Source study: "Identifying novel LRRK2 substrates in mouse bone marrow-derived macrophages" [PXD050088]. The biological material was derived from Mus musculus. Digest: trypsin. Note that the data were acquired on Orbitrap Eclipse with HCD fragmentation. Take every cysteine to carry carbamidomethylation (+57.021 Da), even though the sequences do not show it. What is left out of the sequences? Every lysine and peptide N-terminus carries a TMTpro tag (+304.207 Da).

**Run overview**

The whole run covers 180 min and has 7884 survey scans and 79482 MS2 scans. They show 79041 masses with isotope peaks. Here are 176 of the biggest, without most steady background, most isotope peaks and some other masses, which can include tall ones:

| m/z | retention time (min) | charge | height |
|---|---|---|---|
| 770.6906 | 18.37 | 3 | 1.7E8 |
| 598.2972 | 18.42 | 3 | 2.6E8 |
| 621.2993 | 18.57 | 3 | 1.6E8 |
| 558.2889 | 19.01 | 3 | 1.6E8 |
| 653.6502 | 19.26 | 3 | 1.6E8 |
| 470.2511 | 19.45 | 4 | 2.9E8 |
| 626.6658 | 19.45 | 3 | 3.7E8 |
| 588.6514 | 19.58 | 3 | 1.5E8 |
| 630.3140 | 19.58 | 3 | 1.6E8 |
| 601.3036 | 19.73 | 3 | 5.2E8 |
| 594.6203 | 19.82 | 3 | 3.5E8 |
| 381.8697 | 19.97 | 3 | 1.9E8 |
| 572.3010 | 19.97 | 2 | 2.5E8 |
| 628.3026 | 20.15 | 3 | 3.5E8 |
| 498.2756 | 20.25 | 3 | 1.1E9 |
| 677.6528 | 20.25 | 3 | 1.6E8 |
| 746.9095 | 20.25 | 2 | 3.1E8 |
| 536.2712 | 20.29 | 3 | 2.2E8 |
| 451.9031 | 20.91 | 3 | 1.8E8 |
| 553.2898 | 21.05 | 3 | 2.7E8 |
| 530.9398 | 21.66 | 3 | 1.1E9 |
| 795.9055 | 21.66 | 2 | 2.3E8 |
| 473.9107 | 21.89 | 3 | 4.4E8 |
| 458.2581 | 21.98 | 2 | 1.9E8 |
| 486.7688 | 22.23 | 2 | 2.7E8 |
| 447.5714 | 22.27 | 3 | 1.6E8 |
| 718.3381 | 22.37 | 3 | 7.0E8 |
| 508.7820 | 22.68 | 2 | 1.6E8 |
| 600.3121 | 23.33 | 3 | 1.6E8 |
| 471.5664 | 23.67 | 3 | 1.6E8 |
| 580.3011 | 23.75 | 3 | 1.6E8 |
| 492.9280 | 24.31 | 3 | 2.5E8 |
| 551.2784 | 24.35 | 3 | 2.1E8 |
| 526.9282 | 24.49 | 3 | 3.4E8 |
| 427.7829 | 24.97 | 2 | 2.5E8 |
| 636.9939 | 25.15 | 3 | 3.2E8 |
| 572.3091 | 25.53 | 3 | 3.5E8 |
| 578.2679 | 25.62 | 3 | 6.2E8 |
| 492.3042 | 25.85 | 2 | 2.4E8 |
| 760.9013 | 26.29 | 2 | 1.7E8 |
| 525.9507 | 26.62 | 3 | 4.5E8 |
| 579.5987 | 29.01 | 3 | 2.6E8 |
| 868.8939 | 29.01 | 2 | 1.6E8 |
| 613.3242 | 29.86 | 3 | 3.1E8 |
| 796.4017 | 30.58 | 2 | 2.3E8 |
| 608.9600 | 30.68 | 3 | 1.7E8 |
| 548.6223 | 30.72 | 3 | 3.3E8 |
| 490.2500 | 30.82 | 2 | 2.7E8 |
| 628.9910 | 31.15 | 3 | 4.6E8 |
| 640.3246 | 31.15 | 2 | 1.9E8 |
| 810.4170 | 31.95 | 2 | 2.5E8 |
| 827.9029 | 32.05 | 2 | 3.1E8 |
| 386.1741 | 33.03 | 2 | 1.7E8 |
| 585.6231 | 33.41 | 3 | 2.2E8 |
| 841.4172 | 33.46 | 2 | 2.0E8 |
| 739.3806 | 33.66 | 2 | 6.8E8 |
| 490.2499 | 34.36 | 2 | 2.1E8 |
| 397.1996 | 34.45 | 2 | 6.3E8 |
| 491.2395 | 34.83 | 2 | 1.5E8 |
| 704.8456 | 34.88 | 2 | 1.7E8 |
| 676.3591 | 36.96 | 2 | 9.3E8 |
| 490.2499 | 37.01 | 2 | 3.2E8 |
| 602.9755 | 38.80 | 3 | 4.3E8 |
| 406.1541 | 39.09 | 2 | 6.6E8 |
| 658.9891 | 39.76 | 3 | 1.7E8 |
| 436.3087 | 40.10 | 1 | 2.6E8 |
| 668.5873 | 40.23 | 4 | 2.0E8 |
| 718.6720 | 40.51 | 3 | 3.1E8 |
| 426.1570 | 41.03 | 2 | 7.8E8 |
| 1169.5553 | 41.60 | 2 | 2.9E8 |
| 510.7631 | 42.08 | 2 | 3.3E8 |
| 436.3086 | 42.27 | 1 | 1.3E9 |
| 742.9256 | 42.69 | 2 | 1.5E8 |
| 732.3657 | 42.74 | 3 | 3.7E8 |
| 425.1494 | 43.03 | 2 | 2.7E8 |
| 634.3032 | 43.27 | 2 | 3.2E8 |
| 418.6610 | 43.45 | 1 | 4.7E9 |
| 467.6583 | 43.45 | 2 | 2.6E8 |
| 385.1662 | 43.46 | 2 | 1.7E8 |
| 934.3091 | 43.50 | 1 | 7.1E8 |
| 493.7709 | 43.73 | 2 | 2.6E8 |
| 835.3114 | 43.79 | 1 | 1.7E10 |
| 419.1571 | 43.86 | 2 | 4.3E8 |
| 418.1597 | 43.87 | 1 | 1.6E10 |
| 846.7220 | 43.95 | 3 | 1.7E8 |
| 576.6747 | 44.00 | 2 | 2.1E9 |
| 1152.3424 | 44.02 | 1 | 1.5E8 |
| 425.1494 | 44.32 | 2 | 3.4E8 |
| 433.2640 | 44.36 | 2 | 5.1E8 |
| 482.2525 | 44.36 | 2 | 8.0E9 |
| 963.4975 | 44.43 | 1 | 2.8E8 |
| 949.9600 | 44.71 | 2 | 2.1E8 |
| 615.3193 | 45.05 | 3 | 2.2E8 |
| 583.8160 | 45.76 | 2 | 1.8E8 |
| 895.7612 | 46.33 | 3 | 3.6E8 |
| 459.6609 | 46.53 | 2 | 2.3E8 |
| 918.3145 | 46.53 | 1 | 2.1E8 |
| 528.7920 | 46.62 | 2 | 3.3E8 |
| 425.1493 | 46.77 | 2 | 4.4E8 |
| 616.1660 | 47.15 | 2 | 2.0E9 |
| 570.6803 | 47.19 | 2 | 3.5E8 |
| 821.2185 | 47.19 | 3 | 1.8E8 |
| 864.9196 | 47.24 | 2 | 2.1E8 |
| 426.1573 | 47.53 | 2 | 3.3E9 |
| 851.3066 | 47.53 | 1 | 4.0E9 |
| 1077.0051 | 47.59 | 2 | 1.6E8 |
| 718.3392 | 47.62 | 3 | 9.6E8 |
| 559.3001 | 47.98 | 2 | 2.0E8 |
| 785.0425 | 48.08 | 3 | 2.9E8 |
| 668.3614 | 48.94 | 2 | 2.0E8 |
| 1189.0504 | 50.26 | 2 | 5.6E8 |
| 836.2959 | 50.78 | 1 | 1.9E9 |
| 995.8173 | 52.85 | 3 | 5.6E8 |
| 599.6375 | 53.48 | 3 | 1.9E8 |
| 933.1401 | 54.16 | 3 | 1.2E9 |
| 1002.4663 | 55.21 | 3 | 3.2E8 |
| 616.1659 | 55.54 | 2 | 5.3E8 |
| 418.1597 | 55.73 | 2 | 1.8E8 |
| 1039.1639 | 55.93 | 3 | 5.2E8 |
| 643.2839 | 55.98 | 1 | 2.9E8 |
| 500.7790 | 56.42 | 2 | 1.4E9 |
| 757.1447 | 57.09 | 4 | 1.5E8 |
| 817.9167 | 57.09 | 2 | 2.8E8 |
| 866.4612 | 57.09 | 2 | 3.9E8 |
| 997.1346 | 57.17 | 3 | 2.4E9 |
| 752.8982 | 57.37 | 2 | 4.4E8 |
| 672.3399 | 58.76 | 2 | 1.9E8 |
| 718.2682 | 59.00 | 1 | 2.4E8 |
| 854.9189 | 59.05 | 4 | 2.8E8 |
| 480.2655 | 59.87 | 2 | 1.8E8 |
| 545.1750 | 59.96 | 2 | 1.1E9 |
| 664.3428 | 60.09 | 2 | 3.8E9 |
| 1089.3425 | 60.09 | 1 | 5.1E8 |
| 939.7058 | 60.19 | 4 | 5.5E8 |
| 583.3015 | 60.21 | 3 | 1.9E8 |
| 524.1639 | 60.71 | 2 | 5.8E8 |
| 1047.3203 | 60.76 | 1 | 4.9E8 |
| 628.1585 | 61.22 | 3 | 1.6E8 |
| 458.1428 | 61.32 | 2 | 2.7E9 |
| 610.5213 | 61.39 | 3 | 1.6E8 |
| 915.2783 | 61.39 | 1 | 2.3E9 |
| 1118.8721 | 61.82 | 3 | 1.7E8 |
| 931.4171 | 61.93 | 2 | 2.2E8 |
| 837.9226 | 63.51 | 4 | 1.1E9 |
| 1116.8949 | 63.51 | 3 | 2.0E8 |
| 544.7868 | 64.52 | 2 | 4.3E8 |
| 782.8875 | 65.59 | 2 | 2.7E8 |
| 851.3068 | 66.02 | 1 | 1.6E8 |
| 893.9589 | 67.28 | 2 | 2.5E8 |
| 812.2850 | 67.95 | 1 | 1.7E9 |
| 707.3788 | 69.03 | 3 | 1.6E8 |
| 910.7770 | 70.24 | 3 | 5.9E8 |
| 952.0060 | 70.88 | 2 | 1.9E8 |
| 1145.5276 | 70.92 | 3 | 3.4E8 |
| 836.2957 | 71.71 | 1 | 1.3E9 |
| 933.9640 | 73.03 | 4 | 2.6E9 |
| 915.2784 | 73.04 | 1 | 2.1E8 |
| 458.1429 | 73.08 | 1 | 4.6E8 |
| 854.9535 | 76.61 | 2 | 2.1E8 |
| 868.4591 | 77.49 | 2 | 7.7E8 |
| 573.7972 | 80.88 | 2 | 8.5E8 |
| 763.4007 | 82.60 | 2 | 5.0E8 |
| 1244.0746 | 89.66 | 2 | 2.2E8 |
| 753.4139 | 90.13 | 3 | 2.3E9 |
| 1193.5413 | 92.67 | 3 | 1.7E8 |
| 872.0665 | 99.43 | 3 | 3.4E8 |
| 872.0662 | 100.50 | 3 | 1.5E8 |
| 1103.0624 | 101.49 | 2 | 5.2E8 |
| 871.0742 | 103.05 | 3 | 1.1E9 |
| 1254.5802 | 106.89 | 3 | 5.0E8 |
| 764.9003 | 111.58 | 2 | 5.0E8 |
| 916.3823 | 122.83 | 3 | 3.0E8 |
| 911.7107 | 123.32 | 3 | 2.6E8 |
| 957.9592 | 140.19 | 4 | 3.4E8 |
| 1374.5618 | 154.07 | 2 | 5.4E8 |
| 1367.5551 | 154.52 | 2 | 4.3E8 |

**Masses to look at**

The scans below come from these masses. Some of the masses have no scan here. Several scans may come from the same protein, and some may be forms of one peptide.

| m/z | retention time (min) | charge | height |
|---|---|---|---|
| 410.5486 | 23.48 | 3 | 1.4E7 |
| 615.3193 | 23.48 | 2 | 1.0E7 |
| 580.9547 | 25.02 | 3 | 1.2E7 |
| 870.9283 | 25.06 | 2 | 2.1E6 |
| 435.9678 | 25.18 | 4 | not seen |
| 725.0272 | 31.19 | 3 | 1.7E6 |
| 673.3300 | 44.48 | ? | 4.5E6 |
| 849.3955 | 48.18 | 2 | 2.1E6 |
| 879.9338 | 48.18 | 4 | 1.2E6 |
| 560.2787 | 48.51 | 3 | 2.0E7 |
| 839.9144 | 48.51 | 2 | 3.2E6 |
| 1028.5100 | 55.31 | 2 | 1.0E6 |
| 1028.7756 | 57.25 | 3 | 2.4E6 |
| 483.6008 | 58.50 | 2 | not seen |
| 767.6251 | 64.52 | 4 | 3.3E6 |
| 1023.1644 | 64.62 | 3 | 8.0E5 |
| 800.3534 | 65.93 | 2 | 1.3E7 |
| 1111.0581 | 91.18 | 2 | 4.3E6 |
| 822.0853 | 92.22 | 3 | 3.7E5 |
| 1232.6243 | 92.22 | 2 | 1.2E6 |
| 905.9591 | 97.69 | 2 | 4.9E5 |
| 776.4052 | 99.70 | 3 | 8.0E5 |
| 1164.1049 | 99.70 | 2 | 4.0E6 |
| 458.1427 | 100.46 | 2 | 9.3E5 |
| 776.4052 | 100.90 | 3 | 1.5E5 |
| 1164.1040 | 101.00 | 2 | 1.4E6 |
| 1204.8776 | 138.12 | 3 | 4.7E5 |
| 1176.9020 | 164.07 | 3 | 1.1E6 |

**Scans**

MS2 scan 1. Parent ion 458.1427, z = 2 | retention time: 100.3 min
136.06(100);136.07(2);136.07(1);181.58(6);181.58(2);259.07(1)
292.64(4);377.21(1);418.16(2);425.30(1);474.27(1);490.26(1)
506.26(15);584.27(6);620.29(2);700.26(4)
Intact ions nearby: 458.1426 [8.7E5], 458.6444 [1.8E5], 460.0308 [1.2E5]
Suggested sequence: unidentified

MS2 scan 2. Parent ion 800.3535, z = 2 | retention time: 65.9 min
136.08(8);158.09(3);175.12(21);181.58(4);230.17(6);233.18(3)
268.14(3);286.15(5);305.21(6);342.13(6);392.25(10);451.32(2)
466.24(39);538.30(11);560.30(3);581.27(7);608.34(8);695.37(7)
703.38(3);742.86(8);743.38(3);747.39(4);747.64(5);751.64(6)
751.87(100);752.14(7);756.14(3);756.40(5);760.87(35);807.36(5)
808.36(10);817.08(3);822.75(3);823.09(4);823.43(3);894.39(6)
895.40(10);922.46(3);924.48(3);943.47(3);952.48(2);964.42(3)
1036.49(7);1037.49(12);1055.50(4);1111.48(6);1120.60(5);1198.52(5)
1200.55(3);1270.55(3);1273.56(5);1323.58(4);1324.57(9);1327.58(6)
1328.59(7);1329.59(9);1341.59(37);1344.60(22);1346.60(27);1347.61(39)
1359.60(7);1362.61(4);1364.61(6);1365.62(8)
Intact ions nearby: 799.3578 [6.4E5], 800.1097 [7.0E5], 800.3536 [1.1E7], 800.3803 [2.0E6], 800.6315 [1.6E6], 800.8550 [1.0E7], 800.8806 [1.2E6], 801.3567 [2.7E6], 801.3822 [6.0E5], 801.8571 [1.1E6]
Suggested sequence: SFS(+79.97)SPEDYQR - probable, 95%
Interpreted peaks:
  466.24 y3
  175.12 y1
  392.25 b1
  136.08 Y immonium
  608.34 b3-H3PO4
  695.37 b4-H3PO4
  581.27 y4
  1036.49 b7-H3PO4
  305.21 cleaved tag
  894.39 y7
  807.36 y6
  286.15 y2-NH3
  158.09 y1-NH3

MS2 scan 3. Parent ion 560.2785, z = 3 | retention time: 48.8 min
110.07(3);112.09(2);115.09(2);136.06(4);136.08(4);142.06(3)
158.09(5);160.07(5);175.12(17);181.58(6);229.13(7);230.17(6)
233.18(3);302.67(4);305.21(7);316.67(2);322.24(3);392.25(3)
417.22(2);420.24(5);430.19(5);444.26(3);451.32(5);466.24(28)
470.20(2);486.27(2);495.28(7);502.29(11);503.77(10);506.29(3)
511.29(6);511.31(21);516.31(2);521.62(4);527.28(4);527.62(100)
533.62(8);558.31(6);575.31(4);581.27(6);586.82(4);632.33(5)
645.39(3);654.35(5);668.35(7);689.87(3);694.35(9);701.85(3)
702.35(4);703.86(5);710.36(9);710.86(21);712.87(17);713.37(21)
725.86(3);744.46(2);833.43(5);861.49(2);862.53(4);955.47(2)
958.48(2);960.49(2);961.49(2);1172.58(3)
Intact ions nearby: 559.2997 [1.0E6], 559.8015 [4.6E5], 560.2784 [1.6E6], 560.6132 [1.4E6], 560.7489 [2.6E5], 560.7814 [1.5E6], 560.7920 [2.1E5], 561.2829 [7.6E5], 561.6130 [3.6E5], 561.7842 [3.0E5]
Suggested sequence: SNS(+79.97)GVRLDGYAR - secure, 99%
Interpreted peaks:
  527.62 precursor-H3PO4^3
  466.24 y4
  175.12 y1
  503.77 y9^2
  694.35 y6
  229.13 y2-NH3
  305.21 cleaved tag
  668.35 b10-H3PO4^2
  581.27 y5
  558.31 b8-H3PO4^2
  833.43 y7-NH3
  632.33 b4-H3PO4
  158.09 y1-NH3
  703.86 b11-H3PO4^2
  575.31 b3-H3PO4
  136.08 Y immonium
  586.82 b9-H3PO4^2
  392.25 b1
  444.26 b6-H3PO4^2
  506.29 b2
  417.22 y7-NH3^2
  112.09 R-NH3 immonium

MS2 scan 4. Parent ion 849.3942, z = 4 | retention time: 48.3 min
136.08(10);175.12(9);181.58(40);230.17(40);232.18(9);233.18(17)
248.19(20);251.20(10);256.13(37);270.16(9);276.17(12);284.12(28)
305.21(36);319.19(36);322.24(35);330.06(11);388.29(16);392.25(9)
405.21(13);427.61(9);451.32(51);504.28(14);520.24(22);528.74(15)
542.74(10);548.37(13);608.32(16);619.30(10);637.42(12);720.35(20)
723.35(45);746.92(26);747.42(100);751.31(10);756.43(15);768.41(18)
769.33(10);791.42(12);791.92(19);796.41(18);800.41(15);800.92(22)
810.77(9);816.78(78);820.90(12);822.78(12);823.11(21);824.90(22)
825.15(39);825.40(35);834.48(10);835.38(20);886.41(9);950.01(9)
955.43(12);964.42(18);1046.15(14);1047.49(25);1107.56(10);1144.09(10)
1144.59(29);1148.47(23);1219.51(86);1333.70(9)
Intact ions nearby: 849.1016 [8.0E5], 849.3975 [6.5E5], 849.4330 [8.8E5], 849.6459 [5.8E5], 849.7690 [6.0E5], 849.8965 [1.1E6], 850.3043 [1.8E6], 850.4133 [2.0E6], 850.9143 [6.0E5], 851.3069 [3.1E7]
Suggested sequence: STDDYS(+79.97)EADEDDEEEGKPSRK - probable, 90%
Interpreted peaks:
  451.32 y1
  723.35 b4
  825.15 precursor-H3PO4^4 13C
  305.21 cleaved tag
  825.40 precursor-H3PO4^4 13C2
  824.90 precursor-H3PO4^4
  608.32 b3
  955.43 b6-H3PO4
  834.48 y9^2
  136.08 Y immonium
  392.25 b1
  427.61 y6^3
  886.41 b5

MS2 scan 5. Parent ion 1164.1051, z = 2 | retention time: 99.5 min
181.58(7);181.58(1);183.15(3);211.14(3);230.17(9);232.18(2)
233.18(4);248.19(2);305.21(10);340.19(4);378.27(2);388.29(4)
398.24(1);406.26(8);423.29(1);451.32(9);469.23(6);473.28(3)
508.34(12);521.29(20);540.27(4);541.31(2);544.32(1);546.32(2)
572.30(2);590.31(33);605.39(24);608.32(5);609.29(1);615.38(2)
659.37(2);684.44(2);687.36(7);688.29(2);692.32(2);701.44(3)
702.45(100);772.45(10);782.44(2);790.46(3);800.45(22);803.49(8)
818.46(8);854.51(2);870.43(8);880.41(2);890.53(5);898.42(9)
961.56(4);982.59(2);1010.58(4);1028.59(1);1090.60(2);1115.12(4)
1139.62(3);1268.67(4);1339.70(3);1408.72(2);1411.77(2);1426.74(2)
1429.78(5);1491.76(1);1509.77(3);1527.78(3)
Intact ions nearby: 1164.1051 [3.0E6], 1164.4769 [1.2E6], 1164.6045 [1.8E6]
Suggested sequence: TDS(+79.97)PLPLEEASTPPGK - secure, 99%
Interpreted peaks:
  702.45 y4
  590.31 b3-H3PO4
  605.39 y3
  800.45 b5-H3PO4
  521.29 b2
  508.34 y2
  305.21 cleaved tag
  898.42 b5
  451.32 y1
  870.43 a5
  803.49 y5
  406.26 b1
  687.36 b4-H3PO4
  469.23 PLEE internal
  1429.78 y11
  890.53 y6
  340.19 PLE internal
  1268.67 b9-H3PO4
  961.56 y7
  540.27 PLEEA internal
  1010.58 b7-H3PO4
  1115.12 precursor-H3PO4^2
  1139.62 b8-H3PO4
  1527.78 b12-H3PO4
  183.15 PL-CO internal
  1339.70 b10-H3PO4
  211.14 PL internal
  688.29 b3
  1426.74 b11-H3PO4
  684.44 y4-H2O
  880.41 b5-H2O
  1090.60 y8
  378.27 a1
  1411.77 y11-H2O

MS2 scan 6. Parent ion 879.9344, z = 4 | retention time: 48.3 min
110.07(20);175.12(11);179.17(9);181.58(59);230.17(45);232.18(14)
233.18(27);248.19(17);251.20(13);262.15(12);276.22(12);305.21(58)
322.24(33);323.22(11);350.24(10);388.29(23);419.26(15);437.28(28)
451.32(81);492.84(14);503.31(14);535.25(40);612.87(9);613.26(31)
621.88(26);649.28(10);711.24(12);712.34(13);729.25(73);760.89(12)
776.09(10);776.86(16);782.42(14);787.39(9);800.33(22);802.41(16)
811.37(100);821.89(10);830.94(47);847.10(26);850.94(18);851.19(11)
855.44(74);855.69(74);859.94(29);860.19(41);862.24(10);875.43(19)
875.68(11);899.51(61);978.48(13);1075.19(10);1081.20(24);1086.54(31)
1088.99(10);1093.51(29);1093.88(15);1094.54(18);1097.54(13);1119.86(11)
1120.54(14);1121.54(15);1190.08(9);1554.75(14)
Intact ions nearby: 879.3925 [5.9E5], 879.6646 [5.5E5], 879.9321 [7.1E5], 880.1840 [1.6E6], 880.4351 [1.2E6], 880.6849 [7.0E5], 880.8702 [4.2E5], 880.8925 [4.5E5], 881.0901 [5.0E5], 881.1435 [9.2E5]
Suggested sequence: NSSQQEDSSRES(+79.97)PTLEDEETKK - probable, 90%
Interpreted peaks:
  811.37 b12-H3PO4^2
  451.32 y1
  855.69 precursor-H3PO4^4 13C
  855.44 precursor-H3PO4^4
  899.51 y10^2
  305.21 cleaved tag
  1093.51 b7
  621.88 y5^2
  875.43 precursor-H2O^4
  776.86 b11^2
  419.26 b1
  492.84 y3^2
  712.34 b10^2
  978.48 b6
  875.68 precursor-NH3^4
  1088.99 b17-H3PO4^2
  612.87 y5-H2O^2

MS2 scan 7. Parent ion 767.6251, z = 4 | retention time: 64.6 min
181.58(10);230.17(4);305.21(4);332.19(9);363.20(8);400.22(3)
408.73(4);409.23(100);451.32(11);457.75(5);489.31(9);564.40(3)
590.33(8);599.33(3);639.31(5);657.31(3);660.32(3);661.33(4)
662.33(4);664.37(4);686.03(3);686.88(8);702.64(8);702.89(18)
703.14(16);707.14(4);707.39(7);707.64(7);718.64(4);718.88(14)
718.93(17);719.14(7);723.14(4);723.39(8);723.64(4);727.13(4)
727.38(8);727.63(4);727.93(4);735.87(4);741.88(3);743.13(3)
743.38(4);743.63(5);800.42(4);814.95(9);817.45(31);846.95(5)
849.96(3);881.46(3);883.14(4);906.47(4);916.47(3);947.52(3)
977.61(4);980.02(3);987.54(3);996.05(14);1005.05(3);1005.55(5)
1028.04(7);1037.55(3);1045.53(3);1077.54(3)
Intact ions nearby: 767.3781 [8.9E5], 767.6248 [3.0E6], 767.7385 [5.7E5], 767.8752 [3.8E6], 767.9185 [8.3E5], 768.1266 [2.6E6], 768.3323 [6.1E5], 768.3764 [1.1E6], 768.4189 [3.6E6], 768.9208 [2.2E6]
Suggested sequence: SRDAT(+79.97)PPVS(+79.97)PINM(+15.99)EDQERIK - probable, 90%
Interpreted peaks:
  409.23 b5-H3PO4^2
  817.45 b5-H3PO4
  451.32 y1
  814.95 y11-CH4SO^2
  489.31 y5^2
  332.19 b3^2
  1028.04 y15-H3PO4^2
  639.31 b9-H3PO4^2
  457.75 b6-H3PO4^2
  846.95 y11^2
  743.63 precursor-H3PO4^4 13C2
  743.38 precursor-H3PO4^4 13C
  305.21 cleaved tag
  977.61 y5
  564.40 y2
  743.13 precursor-H3PO4^4
  741.88 y9^2
  881.46 y12-H3PO4^2

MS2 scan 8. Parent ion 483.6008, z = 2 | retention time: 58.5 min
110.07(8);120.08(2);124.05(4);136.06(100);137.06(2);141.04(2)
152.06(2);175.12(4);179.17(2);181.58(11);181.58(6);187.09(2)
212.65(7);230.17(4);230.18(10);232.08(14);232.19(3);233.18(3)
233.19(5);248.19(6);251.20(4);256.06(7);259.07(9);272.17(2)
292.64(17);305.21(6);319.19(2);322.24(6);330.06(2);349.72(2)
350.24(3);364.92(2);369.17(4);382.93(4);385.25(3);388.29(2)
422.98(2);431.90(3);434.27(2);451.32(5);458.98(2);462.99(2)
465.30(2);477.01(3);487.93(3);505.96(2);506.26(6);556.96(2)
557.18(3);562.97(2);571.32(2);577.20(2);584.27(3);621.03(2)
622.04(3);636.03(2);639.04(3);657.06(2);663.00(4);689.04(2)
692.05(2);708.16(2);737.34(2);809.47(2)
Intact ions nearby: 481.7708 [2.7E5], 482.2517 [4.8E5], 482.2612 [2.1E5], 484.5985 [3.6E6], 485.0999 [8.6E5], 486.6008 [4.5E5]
Suggested sequence: no peptide assigned

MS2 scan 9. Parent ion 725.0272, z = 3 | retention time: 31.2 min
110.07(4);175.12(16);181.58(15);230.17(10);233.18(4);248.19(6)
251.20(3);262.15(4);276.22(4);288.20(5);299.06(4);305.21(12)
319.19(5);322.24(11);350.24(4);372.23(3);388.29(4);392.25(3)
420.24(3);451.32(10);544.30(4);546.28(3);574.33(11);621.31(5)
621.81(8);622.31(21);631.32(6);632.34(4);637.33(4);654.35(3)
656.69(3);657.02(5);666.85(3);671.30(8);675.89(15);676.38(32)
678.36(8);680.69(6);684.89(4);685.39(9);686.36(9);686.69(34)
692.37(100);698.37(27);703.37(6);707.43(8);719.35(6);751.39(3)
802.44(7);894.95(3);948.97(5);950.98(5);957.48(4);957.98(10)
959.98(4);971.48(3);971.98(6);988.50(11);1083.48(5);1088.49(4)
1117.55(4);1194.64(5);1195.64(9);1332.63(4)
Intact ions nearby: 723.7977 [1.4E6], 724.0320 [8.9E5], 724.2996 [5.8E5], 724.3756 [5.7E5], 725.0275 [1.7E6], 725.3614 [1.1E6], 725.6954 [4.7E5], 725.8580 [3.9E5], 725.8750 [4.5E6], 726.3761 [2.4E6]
Suggested sequence: RRGS(+79.97)GSAEGEVEASQLR - probable, 95%
Interpreted peaks:
  692.37 precursor-H3PO4^3
  175.12 y1
  305.21 cleaved tag
  988.50 y9
  574.33 y5
  802.44 y7
  703.37 y6
  719.35 precursor-NH3^3
  288.20 y2
  1332.63 y13
  637.33 b10-H3PO4^2
  544.30 b8-H3PO4^2
  1117.55 y10
  971.48 y9-NH3
  751.39 b12-H3PO4^2
  372.23 b4-H3PO4^2

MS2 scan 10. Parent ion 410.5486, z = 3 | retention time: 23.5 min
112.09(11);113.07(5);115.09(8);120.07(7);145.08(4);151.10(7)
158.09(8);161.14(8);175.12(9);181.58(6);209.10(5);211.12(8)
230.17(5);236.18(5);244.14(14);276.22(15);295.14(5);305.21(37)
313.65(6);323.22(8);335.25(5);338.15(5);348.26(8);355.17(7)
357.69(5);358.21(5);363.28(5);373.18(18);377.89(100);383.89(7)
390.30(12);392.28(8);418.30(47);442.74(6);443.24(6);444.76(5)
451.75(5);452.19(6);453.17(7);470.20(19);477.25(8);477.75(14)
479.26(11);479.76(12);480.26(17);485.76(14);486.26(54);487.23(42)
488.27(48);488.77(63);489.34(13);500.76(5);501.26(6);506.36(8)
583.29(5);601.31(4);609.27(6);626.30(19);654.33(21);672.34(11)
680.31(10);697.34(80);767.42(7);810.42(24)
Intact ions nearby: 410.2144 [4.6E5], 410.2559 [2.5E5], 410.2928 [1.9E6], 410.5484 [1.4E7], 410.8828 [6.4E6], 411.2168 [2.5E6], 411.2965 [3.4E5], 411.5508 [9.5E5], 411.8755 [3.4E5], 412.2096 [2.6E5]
Suggested sequence: LARNES(+79.97)R - secure, 99%
Interpreted peaks:
  377.89 precursor-H3PO4^3
  418.30 b1
  487.23 y4-H3PO4
  305.21 cleaved tag
  373.18 y3-H3PO4
  244.14 y2-H3PO4
  489.34 b2
  390.30 a1
  112.09 R-NH3 immonium
  175.12 y1
  323.22 b3^2
  158.09 y1-NH3
  357.69 y6-H3PO4^2
  444.76 b5^2

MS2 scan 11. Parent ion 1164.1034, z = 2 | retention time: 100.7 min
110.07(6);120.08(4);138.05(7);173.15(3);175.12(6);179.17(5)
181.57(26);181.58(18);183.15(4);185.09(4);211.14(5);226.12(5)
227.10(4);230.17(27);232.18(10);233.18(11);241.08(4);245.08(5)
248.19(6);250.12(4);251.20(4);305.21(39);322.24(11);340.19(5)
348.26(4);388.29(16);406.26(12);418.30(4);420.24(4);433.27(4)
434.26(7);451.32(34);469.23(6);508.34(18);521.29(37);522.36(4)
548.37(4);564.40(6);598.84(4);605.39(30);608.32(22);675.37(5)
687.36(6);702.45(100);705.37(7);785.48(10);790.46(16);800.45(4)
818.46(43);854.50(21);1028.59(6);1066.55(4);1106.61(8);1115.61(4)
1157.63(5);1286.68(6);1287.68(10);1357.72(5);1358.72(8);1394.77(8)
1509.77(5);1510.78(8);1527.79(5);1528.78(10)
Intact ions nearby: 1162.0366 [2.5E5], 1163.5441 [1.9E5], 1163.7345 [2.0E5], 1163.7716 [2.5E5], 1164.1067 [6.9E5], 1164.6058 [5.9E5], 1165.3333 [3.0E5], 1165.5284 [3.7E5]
The same precursor as scan 5. A modification may sit on another residue here, which would move the fragments between the two sites. Shared peaks include that scan's b1, b2, y1, y2, y3 and y4.
Suggested sequence: TDSPLPLEEAST(+79.97)PPGK - probable, 95%; alternatively TDSPLPLEEAS(+79.97)TPPGK - outside chance, 5%
The peaks do not settle the modification site.
Interpreted peaks, taking the likeliest candidate:
  702.45 y4
  818.46 b5
  305.21 cleaved tag
  521.29 b2
  451.32 y1
  605.39 y3
  608.32 b3
  508.34 y2
  790.46 a5
  406.26 b1
  785.48 y5-H3PO4
  705.37 b4
  1028.59 b7
  469.23 PLEE internal
  687.36 b4-H2O
  1286.68 b9
  211.14 PL internal
  1527.79 b12-H3PO4
  340.19 PLE internal
  1357.72 b10
  1157.63 b8
  183.15 PL-CO internal
  800.45 b5-H2O
  185.09 SP internal

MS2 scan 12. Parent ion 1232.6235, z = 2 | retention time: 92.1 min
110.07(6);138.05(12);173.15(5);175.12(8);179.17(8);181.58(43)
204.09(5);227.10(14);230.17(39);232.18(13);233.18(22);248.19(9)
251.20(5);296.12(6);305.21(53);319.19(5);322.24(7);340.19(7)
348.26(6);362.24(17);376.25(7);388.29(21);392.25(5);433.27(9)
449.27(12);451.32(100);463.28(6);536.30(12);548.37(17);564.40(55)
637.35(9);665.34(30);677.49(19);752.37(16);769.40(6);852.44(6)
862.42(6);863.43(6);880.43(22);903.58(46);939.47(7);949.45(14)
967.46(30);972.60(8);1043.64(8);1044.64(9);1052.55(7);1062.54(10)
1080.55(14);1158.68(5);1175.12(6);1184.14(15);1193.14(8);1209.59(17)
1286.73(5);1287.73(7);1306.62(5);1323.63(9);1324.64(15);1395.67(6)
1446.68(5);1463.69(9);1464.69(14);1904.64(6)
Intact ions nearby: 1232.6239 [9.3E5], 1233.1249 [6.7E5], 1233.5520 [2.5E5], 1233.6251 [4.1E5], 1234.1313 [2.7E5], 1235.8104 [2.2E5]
Suggested sequence: GSSESQSLENAS(+79.97)PEILK - secure, 99%
Interpreted peaks:
  451.32 y1
  564.40 y2
  305.21 cleaved tag
  903.58 y5
  967.46 b7
  665.34 b4
  880.43 b6
  677.49 y3
  362.24 b1
  1209.59 b9
  752.37 b5
  949.45 b7-H2O
  1080.55 b8
  227.10 PE internal
  1464.69 b12-H3PO4 13C
  536.30 b3
  449.27 b2
  1062.54 b8-H2O
  1323.63 b10
  637.35 a4
  1463.69 b12-H3PO4
  1044.64 y7-H3PO4 13C
  1043.64 y7-H3PO4
  972.60 y6-H3PO4
  1052.55 a8
  939.47 a7
  340.19 PEI internal
  1287.73 y9-H3PO4 13C
  863.43 b6-H2O 13C
  862.42 b6-H2O
  852.44 a6
  1286.73 y9-H3PO4

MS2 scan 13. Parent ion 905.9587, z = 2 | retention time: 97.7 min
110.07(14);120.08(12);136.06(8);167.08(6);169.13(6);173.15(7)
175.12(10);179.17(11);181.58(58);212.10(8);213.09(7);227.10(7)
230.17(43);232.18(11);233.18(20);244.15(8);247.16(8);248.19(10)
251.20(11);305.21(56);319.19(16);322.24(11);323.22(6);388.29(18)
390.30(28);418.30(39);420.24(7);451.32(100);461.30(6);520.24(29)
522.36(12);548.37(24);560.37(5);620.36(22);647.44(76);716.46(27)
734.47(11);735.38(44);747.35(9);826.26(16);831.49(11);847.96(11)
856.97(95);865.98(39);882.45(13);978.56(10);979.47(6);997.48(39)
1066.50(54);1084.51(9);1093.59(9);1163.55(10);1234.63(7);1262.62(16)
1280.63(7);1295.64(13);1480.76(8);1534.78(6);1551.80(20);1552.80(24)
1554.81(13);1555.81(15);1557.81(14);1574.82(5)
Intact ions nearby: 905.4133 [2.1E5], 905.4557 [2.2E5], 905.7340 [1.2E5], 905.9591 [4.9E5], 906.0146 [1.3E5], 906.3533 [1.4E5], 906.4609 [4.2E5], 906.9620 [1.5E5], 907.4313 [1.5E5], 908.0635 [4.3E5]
Suggested sequence: LSDDFDS(+79.97)PVK - secure, 99%
Interpreted peaks:
  451.32 y1
  856.97 precursor-H3PO4^2
  647.44 y3
  305.21 cleaved tag
  1066.50 b7-H3PO4
  735.38 b4
  418.30 b1
  997.48 b6
  390.30 a1
  716.46 y4-H3PO4
  620.36 b3
  1262.62 b9-H3PO4
  882.45 b5
  1295.64 y9-H3PO4
  120.08 F immonium
  831.49 y5-H3PO4
  978.56 y6-H3PO4
  1163.55 b8-H3PO4
  1093.59 y7-H3PO4
  979.47 b6-H2O

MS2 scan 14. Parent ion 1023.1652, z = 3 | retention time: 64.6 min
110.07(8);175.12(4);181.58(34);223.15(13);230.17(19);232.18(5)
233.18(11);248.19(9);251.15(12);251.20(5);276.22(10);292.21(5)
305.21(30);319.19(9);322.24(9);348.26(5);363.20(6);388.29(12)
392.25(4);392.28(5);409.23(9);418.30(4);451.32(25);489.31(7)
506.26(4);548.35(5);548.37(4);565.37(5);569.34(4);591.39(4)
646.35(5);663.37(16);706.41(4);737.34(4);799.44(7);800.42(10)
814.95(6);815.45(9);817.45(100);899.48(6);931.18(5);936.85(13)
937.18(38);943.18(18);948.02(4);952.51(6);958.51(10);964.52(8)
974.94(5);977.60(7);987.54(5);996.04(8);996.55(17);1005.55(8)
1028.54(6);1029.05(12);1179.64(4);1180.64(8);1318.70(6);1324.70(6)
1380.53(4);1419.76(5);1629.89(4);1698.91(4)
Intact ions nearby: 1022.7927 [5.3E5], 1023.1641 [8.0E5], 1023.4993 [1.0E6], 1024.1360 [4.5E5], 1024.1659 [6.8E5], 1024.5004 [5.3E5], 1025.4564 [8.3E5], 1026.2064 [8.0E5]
The same neutral mass as scan 7, at another charge and at about the same time. The peaks in common include that scan's y1, y5 and y5^2.
Suggested sequence: SRDAT(+79.97)PPVS(+79.97)PINM(+15.99)EDQERIK - probable, 90%
Interpreted peaks:
  817.45 b5-H3PO4
  305.21 cleaved tag
  451.32 y1
  663.37 b3
  409.23 b5-H3PO4^2
  977.60 y5
  489.31 y5^2
  646.35 b3-NH3
  548.35 b2
  392.25 b1

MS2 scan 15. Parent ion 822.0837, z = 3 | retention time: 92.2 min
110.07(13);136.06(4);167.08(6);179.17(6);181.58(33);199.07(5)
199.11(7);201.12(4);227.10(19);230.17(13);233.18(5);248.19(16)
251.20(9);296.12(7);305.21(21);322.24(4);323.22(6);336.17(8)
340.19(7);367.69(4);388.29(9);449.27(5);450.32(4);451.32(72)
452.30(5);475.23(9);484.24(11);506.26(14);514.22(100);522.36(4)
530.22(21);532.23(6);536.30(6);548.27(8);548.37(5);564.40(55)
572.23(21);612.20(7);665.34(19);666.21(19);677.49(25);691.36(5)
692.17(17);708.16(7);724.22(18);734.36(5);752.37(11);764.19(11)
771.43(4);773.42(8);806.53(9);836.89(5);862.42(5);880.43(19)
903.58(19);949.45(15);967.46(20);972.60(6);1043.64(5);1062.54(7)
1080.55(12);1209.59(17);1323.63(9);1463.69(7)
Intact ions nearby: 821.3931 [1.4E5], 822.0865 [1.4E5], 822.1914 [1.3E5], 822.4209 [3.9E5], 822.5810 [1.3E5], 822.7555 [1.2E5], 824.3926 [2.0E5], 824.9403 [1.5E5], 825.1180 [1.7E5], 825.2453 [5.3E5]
Same neutral mass as scan 12, at another charge and at about the same time. The peaks in common include scan 12's b7, b8, b9, b10, y1, y2, y3 and y5.
Suggested sequence: GSSESQSLENAS(+79.97)PEILK - secure, 99%
Interpreted peaks:
  451.32 y1
  564.40 y2
  677.49 y3
  305.21 cleaved tag
  967.46 b7
  880.43 b6
  665.34 b4
  227.10 PE internal
  903.58 y5
  1209.59 b9
  949.45 b7-H2O
  1080.55 b8
  752.37 b5
  1323.63 b10
  806.53 y4
  340.19 PEI internal
  199.11 PE-CO internal
  1062.54 b8-H2O
  1463.69 b12-H3PO4
  536.30 b3
  972.60 y6-H3PO4
  452.30 y5^2
  1043.64 y7-H3PO4
  862.42 b6-H2O
  734.36 b5-H2O
  449.27 b2
  201.12 SL internal

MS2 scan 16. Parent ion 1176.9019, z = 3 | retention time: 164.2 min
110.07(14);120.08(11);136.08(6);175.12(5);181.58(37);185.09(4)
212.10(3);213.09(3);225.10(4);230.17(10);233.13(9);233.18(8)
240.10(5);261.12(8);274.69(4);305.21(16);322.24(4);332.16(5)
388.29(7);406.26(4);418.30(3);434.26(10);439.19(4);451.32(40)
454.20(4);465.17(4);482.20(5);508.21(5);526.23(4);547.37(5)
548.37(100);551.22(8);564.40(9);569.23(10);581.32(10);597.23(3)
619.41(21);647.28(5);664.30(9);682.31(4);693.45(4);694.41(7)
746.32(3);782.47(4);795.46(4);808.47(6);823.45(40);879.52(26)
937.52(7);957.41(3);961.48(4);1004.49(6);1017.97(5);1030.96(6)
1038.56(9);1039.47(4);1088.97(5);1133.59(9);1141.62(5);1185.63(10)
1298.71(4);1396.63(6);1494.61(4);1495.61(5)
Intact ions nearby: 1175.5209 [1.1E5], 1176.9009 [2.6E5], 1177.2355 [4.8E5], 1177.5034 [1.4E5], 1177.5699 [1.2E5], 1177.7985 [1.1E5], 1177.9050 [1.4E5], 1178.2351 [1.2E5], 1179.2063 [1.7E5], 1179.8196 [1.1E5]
Suggested sequence: EFLEPDS(+79.97)WETLDQQQLFTEDELK - probable, 85%; alternatively EFLEPDSWET(+79.97)LDQQQLFTEDELK - outside chance, 15%
The peaks do not settle the modification site.
Interpreted peaks, taking the likeliest candidate:
  823.45 b4
  451.32 y1
  305.21 cleaved tag
  120.08 F immonium
  581.32 b2
  434.26 b1
  1185.63 y7
  564.40 y2
  1038.56 y6
  694.41 b3
  937.52 y5
  808.47 y4
  795.46 a4
  406.26 a1
  693.45 y3
  1298.71 y8

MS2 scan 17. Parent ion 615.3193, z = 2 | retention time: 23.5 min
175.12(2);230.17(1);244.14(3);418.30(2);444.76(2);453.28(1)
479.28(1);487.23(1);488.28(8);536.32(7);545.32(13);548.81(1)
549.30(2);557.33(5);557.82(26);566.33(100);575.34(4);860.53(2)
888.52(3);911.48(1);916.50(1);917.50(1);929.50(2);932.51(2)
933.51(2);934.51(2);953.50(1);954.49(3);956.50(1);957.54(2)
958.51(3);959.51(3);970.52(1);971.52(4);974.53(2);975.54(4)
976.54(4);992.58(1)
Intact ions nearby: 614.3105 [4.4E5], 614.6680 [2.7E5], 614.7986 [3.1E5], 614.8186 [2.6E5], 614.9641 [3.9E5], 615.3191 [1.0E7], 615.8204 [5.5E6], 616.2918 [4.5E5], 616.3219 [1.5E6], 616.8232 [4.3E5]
The same neutral mass as scan 10, at another charge and at about the same time. Shared peaks include scan 10's b1, b5^2 and y1.
Suggested sequence: LARNES(+79.97)R - secure, 99%
Interpreted peaks:
  566.33 precursor-H3PO4^2
  244.14 y2-H3PO4
  888.52 b5
  175.12 y1
  860.53 a5
  444.76 b5^2
  418.30 b1
  957.54 b6-H3PO4
  479.28 b6-H3PO4^2
  487.23 y4-H3PO4

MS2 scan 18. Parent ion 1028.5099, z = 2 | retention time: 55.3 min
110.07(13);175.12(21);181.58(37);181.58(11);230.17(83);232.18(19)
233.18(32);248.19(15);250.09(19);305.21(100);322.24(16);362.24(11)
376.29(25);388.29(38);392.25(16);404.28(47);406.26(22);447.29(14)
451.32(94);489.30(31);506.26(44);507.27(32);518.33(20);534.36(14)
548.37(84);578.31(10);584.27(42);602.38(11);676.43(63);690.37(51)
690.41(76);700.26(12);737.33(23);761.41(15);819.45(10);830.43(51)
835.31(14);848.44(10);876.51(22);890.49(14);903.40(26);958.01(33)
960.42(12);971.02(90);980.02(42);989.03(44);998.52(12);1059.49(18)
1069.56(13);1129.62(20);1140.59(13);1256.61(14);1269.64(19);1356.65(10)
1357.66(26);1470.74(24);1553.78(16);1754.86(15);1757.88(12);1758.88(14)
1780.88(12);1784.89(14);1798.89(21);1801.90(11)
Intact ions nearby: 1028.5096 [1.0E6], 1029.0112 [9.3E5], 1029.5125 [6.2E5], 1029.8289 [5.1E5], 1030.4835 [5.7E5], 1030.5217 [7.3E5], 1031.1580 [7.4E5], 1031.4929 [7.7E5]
Suggested sequence: TT(+79.97)ITTTTSSSTTVGSAR - favoured, 80%
Interpreted peaks:
  305.21 cleaved tag
  489.30 b2-H3PO4
  406.26 b1
  175.12 y1
  602.38 b3-H3PO4
  1356.65 y14

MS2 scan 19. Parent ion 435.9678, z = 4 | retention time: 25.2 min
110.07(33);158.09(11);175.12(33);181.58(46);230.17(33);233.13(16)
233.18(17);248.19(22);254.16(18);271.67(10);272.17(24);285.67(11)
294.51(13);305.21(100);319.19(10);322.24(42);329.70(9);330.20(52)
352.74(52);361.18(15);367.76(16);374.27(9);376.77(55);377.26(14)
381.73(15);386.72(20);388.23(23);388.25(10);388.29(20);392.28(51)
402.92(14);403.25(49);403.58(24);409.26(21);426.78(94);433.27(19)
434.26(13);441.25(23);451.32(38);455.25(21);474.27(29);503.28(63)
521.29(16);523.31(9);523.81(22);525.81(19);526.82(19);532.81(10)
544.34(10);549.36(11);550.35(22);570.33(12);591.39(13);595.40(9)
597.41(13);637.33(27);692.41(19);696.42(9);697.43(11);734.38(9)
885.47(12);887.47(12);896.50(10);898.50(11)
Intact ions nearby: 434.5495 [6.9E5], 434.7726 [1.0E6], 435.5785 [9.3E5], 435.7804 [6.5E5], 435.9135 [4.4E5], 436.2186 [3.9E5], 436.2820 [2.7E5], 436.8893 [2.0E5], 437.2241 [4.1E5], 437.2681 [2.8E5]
Suggested sequence: RQNS(+79.97)HPYLADR - probable, 90%
Interpreted peaks:
  305.21 cleaved tag
  110.07 H immonium
  175.12 y1
  474.27 y4
  637.33 y5
  455.25 b5-H3PO4^2
  386.72 b4-H3PO4^2
  361.18 y3
  158.09 y1-NH3
  734.38 y6

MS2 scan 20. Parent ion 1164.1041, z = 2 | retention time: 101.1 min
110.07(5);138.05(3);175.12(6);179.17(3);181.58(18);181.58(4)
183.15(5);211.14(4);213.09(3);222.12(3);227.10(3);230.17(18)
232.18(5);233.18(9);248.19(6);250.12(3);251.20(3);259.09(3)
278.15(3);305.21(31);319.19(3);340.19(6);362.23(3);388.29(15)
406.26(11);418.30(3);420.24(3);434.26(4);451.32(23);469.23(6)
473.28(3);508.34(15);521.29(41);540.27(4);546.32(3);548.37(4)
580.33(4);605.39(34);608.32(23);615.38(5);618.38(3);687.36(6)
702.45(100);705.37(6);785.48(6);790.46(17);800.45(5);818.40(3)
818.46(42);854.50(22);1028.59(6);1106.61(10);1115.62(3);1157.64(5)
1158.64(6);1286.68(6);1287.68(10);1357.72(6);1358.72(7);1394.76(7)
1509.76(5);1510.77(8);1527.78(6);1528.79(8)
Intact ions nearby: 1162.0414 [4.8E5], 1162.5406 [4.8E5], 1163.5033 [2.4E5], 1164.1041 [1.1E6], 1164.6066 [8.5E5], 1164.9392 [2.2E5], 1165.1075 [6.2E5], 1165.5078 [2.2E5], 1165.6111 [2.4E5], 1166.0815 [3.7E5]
The same precursor as scan 11 and at about the same time. Shared peaks include scan 11's b7, b8, b9, b10, y1, y2, y3 and y4.
Suggested sequence: TDSPLPLEEAST(+79.97)PPGK - probable, 95%; alternatively TDSPLPLEEAS(+79.97)TPPGK - outside chance, 5%
The peaks do not settle the modification site.
Interpreted peaks, taking the likeliest candidate:
  702.45 y4
  818.46 b5
  521.29 b2
  605.39 y3
  305.21 cleaved tag
  451.32 y1
  608.32 b3
  790.46 a5
  508.34 y2
  406.26 b1
  1287.68 b9 13C
  1528.79 b12-H3PO4 13C
  1358.72 b10 13C
  1286.68 b9
  785.48 y5-H3PO4
  705.37 b4
  1158.64 b8 13C
  469.23 PLEE internal
  340.19 PLE internal
  1357.72 b10
  1028.59 b7
  687.36 b4-H2O
  1527.78 b12-H3PO4
  800.45 b5-H2O
  183.15 PL-CO internal
  1157.64 b8
  540.27 PLEEA internal
  580.33 a3
  211.14 PL internal
  259.09 EE internal

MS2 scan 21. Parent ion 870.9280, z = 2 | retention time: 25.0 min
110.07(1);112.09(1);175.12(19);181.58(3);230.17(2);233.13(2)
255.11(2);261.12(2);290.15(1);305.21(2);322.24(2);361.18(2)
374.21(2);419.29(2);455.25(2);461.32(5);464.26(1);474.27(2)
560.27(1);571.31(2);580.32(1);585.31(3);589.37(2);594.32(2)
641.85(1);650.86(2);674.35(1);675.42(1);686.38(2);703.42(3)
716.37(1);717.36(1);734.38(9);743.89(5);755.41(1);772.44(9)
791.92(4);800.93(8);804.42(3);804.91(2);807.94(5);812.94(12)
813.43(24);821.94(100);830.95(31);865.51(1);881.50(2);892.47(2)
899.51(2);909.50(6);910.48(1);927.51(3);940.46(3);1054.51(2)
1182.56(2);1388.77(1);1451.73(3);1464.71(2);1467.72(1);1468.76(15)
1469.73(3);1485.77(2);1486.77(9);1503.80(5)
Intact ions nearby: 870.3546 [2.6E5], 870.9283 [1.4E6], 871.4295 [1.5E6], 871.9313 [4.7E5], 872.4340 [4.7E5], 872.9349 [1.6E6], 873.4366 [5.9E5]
Same neutral mass as scan 19, in a different charge state and at about the same time. Recurring here: that scan's y1, y3, y4 and y6.
Suggested sequence: RQNS(+79.97)HPYLADR - secure, 99%
Interpreted peaks:
  821.94 precursor-H3PO4^2
  175.12 y1
  1468.76 b10-H3PO4
  734.38 y6
  772.44 b4-H3PO4
  909.50 b5-H3PO4
  461.32 b1
  703.42 b3
  940.46 y8-H3PO4
  585.31 b7-H3PO4^2
  1054.51 y9-H3PO4
  1182.56 y10-H3PO4
  305.21 cleaved tag
  374.21 PYL internal
  261.12 PY internal
  474.27 y4
  361.18 y3
  589.37 b2
  233.13 PY-CO internal
  455.25 b5-H3PO4^2
  675.42 a3
  641.85 b8-H3PO4^2
  716.37 y6-H2O
  290.15 y2
  717.36 y6-NH3
  110.07 H immonium
  560.27 PYLAD internal
  112.09 R-NH3 immonium

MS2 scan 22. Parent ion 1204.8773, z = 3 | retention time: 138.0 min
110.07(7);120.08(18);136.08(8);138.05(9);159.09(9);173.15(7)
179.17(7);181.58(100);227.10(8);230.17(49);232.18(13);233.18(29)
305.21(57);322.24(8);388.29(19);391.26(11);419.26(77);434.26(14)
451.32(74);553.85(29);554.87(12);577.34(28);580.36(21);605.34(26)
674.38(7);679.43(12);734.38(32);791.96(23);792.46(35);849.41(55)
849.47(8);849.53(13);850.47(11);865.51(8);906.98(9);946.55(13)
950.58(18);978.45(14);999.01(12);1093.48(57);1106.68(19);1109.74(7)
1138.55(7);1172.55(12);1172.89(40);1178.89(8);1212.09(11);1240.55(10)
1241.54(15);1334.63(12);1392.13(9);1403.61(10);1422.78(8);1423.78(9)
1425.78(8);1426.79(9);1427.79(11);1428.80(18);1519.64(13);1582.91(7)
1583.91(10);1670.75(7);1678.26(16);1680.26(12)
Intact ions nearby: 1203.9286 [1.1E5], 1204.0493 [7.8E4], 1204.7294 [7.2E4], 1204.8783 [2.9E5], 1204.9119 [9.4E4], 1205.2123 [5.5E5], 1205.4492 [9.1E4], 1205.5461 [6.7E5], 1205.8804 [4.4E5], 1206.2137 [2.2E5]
Suggested sequence: NWEDEDFYDS(+79.97)DDDTFLDRTGLVEK - secure, 98%
Interpreted peaks:
  419.26 b1
  451.32 y1
  1093.48 b6
  305.21 cleaved tag
  849.41 b4
  792.46 y11^2 13C
  734.38 b3
  553.85 y7^2
  577.34 a2
  605.34 b2
  791.96 y11^2
  580.36 y2
  1106.68 y7
  120.08 F immonium
  950.58 y6
  978.45 b5
  849.53 y5
  679.43 y3
  999.01 y15-H3PO4^2
  391.26 a1
  1403.61 b8
  1583.91 y11 13C
  1240.55 b7
  906.98 y13^2
  159.09 W immonium
  849.47 y12^2
  136.08 Y immonium
  1582.91 y11

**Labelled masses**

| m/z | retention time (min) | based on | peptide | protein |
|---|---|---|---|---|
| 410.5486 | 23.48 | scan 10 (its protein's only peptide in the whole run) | LARNES(+79.97)R | Wipf1 (rests on one peptide) |
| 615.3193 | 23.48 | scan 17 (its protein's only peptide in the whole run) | LARNES(+79.97)R | Wipf1 (rests on one peptide) |
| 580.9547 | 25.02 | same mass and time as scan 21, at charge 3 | RQNS(+79.97)HPYLADR | Rbm7 |
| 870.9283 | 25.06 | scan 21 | RQNS(+79.97)HPYLADR | Rbm7 |
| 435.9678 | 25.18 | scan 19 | RQNS(+79.97)HPYLADR | Rbm7 |
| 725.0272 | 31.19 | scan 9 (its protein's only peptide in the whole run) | RRGS(+79.97)GSAEGEVEASQLR | Tmem40 (rests on one peptide) |
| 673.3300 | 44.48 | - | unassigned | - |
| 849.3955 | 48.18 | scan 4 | STDDYS(+79.97)EADEDDEEEGKPSRK | Rsf1 |
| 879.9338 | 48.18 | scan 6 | NSSQQEDSSRES(+79.97)PTLEDEETKK | Rsf1 |
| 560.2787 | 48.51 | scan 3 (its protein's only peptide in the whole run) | SNS(+79.97)GVRLDGYAR | Phka1 (or a close relative) (rests on one peptide) |
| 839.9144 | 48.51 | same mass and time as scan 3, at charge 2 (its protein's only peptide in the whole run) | SNS(+79.97)GVRLDGYAR | Phka1 (or a close relative) (rests on one peptide) |
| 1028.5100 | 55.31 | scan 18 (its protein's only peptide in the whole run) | TT(+79.97)ITTTTSSSTTVGSAR (uncertain) | Myadm, if the peptide is right (rests on one peptide) |
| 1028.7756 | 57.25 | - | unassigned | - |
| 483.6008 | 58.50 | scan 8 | unassigned | - |
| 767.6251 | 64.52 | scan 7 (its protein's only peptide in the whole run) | SRDAT(+79.97)PPVS(+79.97)PINM(+15.99)EDQERIK | Junb (rests on one peptide) |
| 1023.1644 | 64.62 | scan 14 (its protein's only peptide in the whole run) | SRDAT(+79.97)PPVS(+79.97)PINM(+15.99)EDQERIK | Junb (rests on one peptide) |
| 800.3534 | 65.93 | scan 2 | SFS(+79.97)SPEDYQR | Rbm7 |
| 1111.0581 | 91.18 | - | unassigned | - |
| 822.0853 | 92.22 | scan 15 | GSSESQSLENAS(+79.97)PEILK | Rsf1 |
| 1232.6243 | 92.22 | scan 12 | GSSESQSLENAS(+79.97)PEILK | Rsf1 |
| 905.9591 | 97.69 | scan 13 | LSDDFDS(+79.97)PVK | Rsf1 |
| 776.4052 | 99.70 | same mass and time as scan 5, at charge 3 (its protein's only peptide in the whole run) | TDS(+79.97)PLPLEEASTPPGK | Tmem115 (rests on one peptide) |
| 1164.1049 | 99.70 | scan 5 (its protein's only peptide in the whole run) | TDS(+79.97)PLPLEEASTPPGK | Tmem115 (rests on one peptide) |
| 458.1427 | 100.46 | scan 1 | unassigned | - |
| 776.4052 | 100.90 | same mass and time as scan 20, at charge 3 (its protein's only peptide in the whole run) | TDSPLPLEEAST(+79.97)PPGK (site uncertain) | Tmem115 (rests on one peptide) |
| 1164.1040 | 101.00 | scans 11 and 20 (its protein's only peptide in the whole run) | TDSPLPLEEAST(+79.97)PPGK (site uncertain) | Tmem115 (rests on one peptide) |
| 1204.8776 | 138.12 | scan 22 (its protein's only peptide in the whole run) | NWEDEDFYDS(+79.97)DDDTFLDRTGLVEK | Slc4a1ap (rests on one peptide) |
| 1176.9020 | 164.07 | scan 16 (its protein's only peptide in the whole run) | EFLEPDS(+79.97)WETLDQQQLFTEDELK (site uncertain) | Nucb2 (rests on one peptide) |

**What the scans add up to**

- Scans 2, 19 and 21: 2 peptides of RNA-binding protein 7 (Rbm7, Q9CQT2). These scans cover residues 134-143 and 200-210 of its 265 residues.
- Scans 4, 6, 12, 13 and 15: 4 peptides of Remodeling and spacing factor 1 (Rsf1, E9PWW9). These scans cover residues 221-242, 395-404, 657-673 and 1281-1301 of its 1441 residues.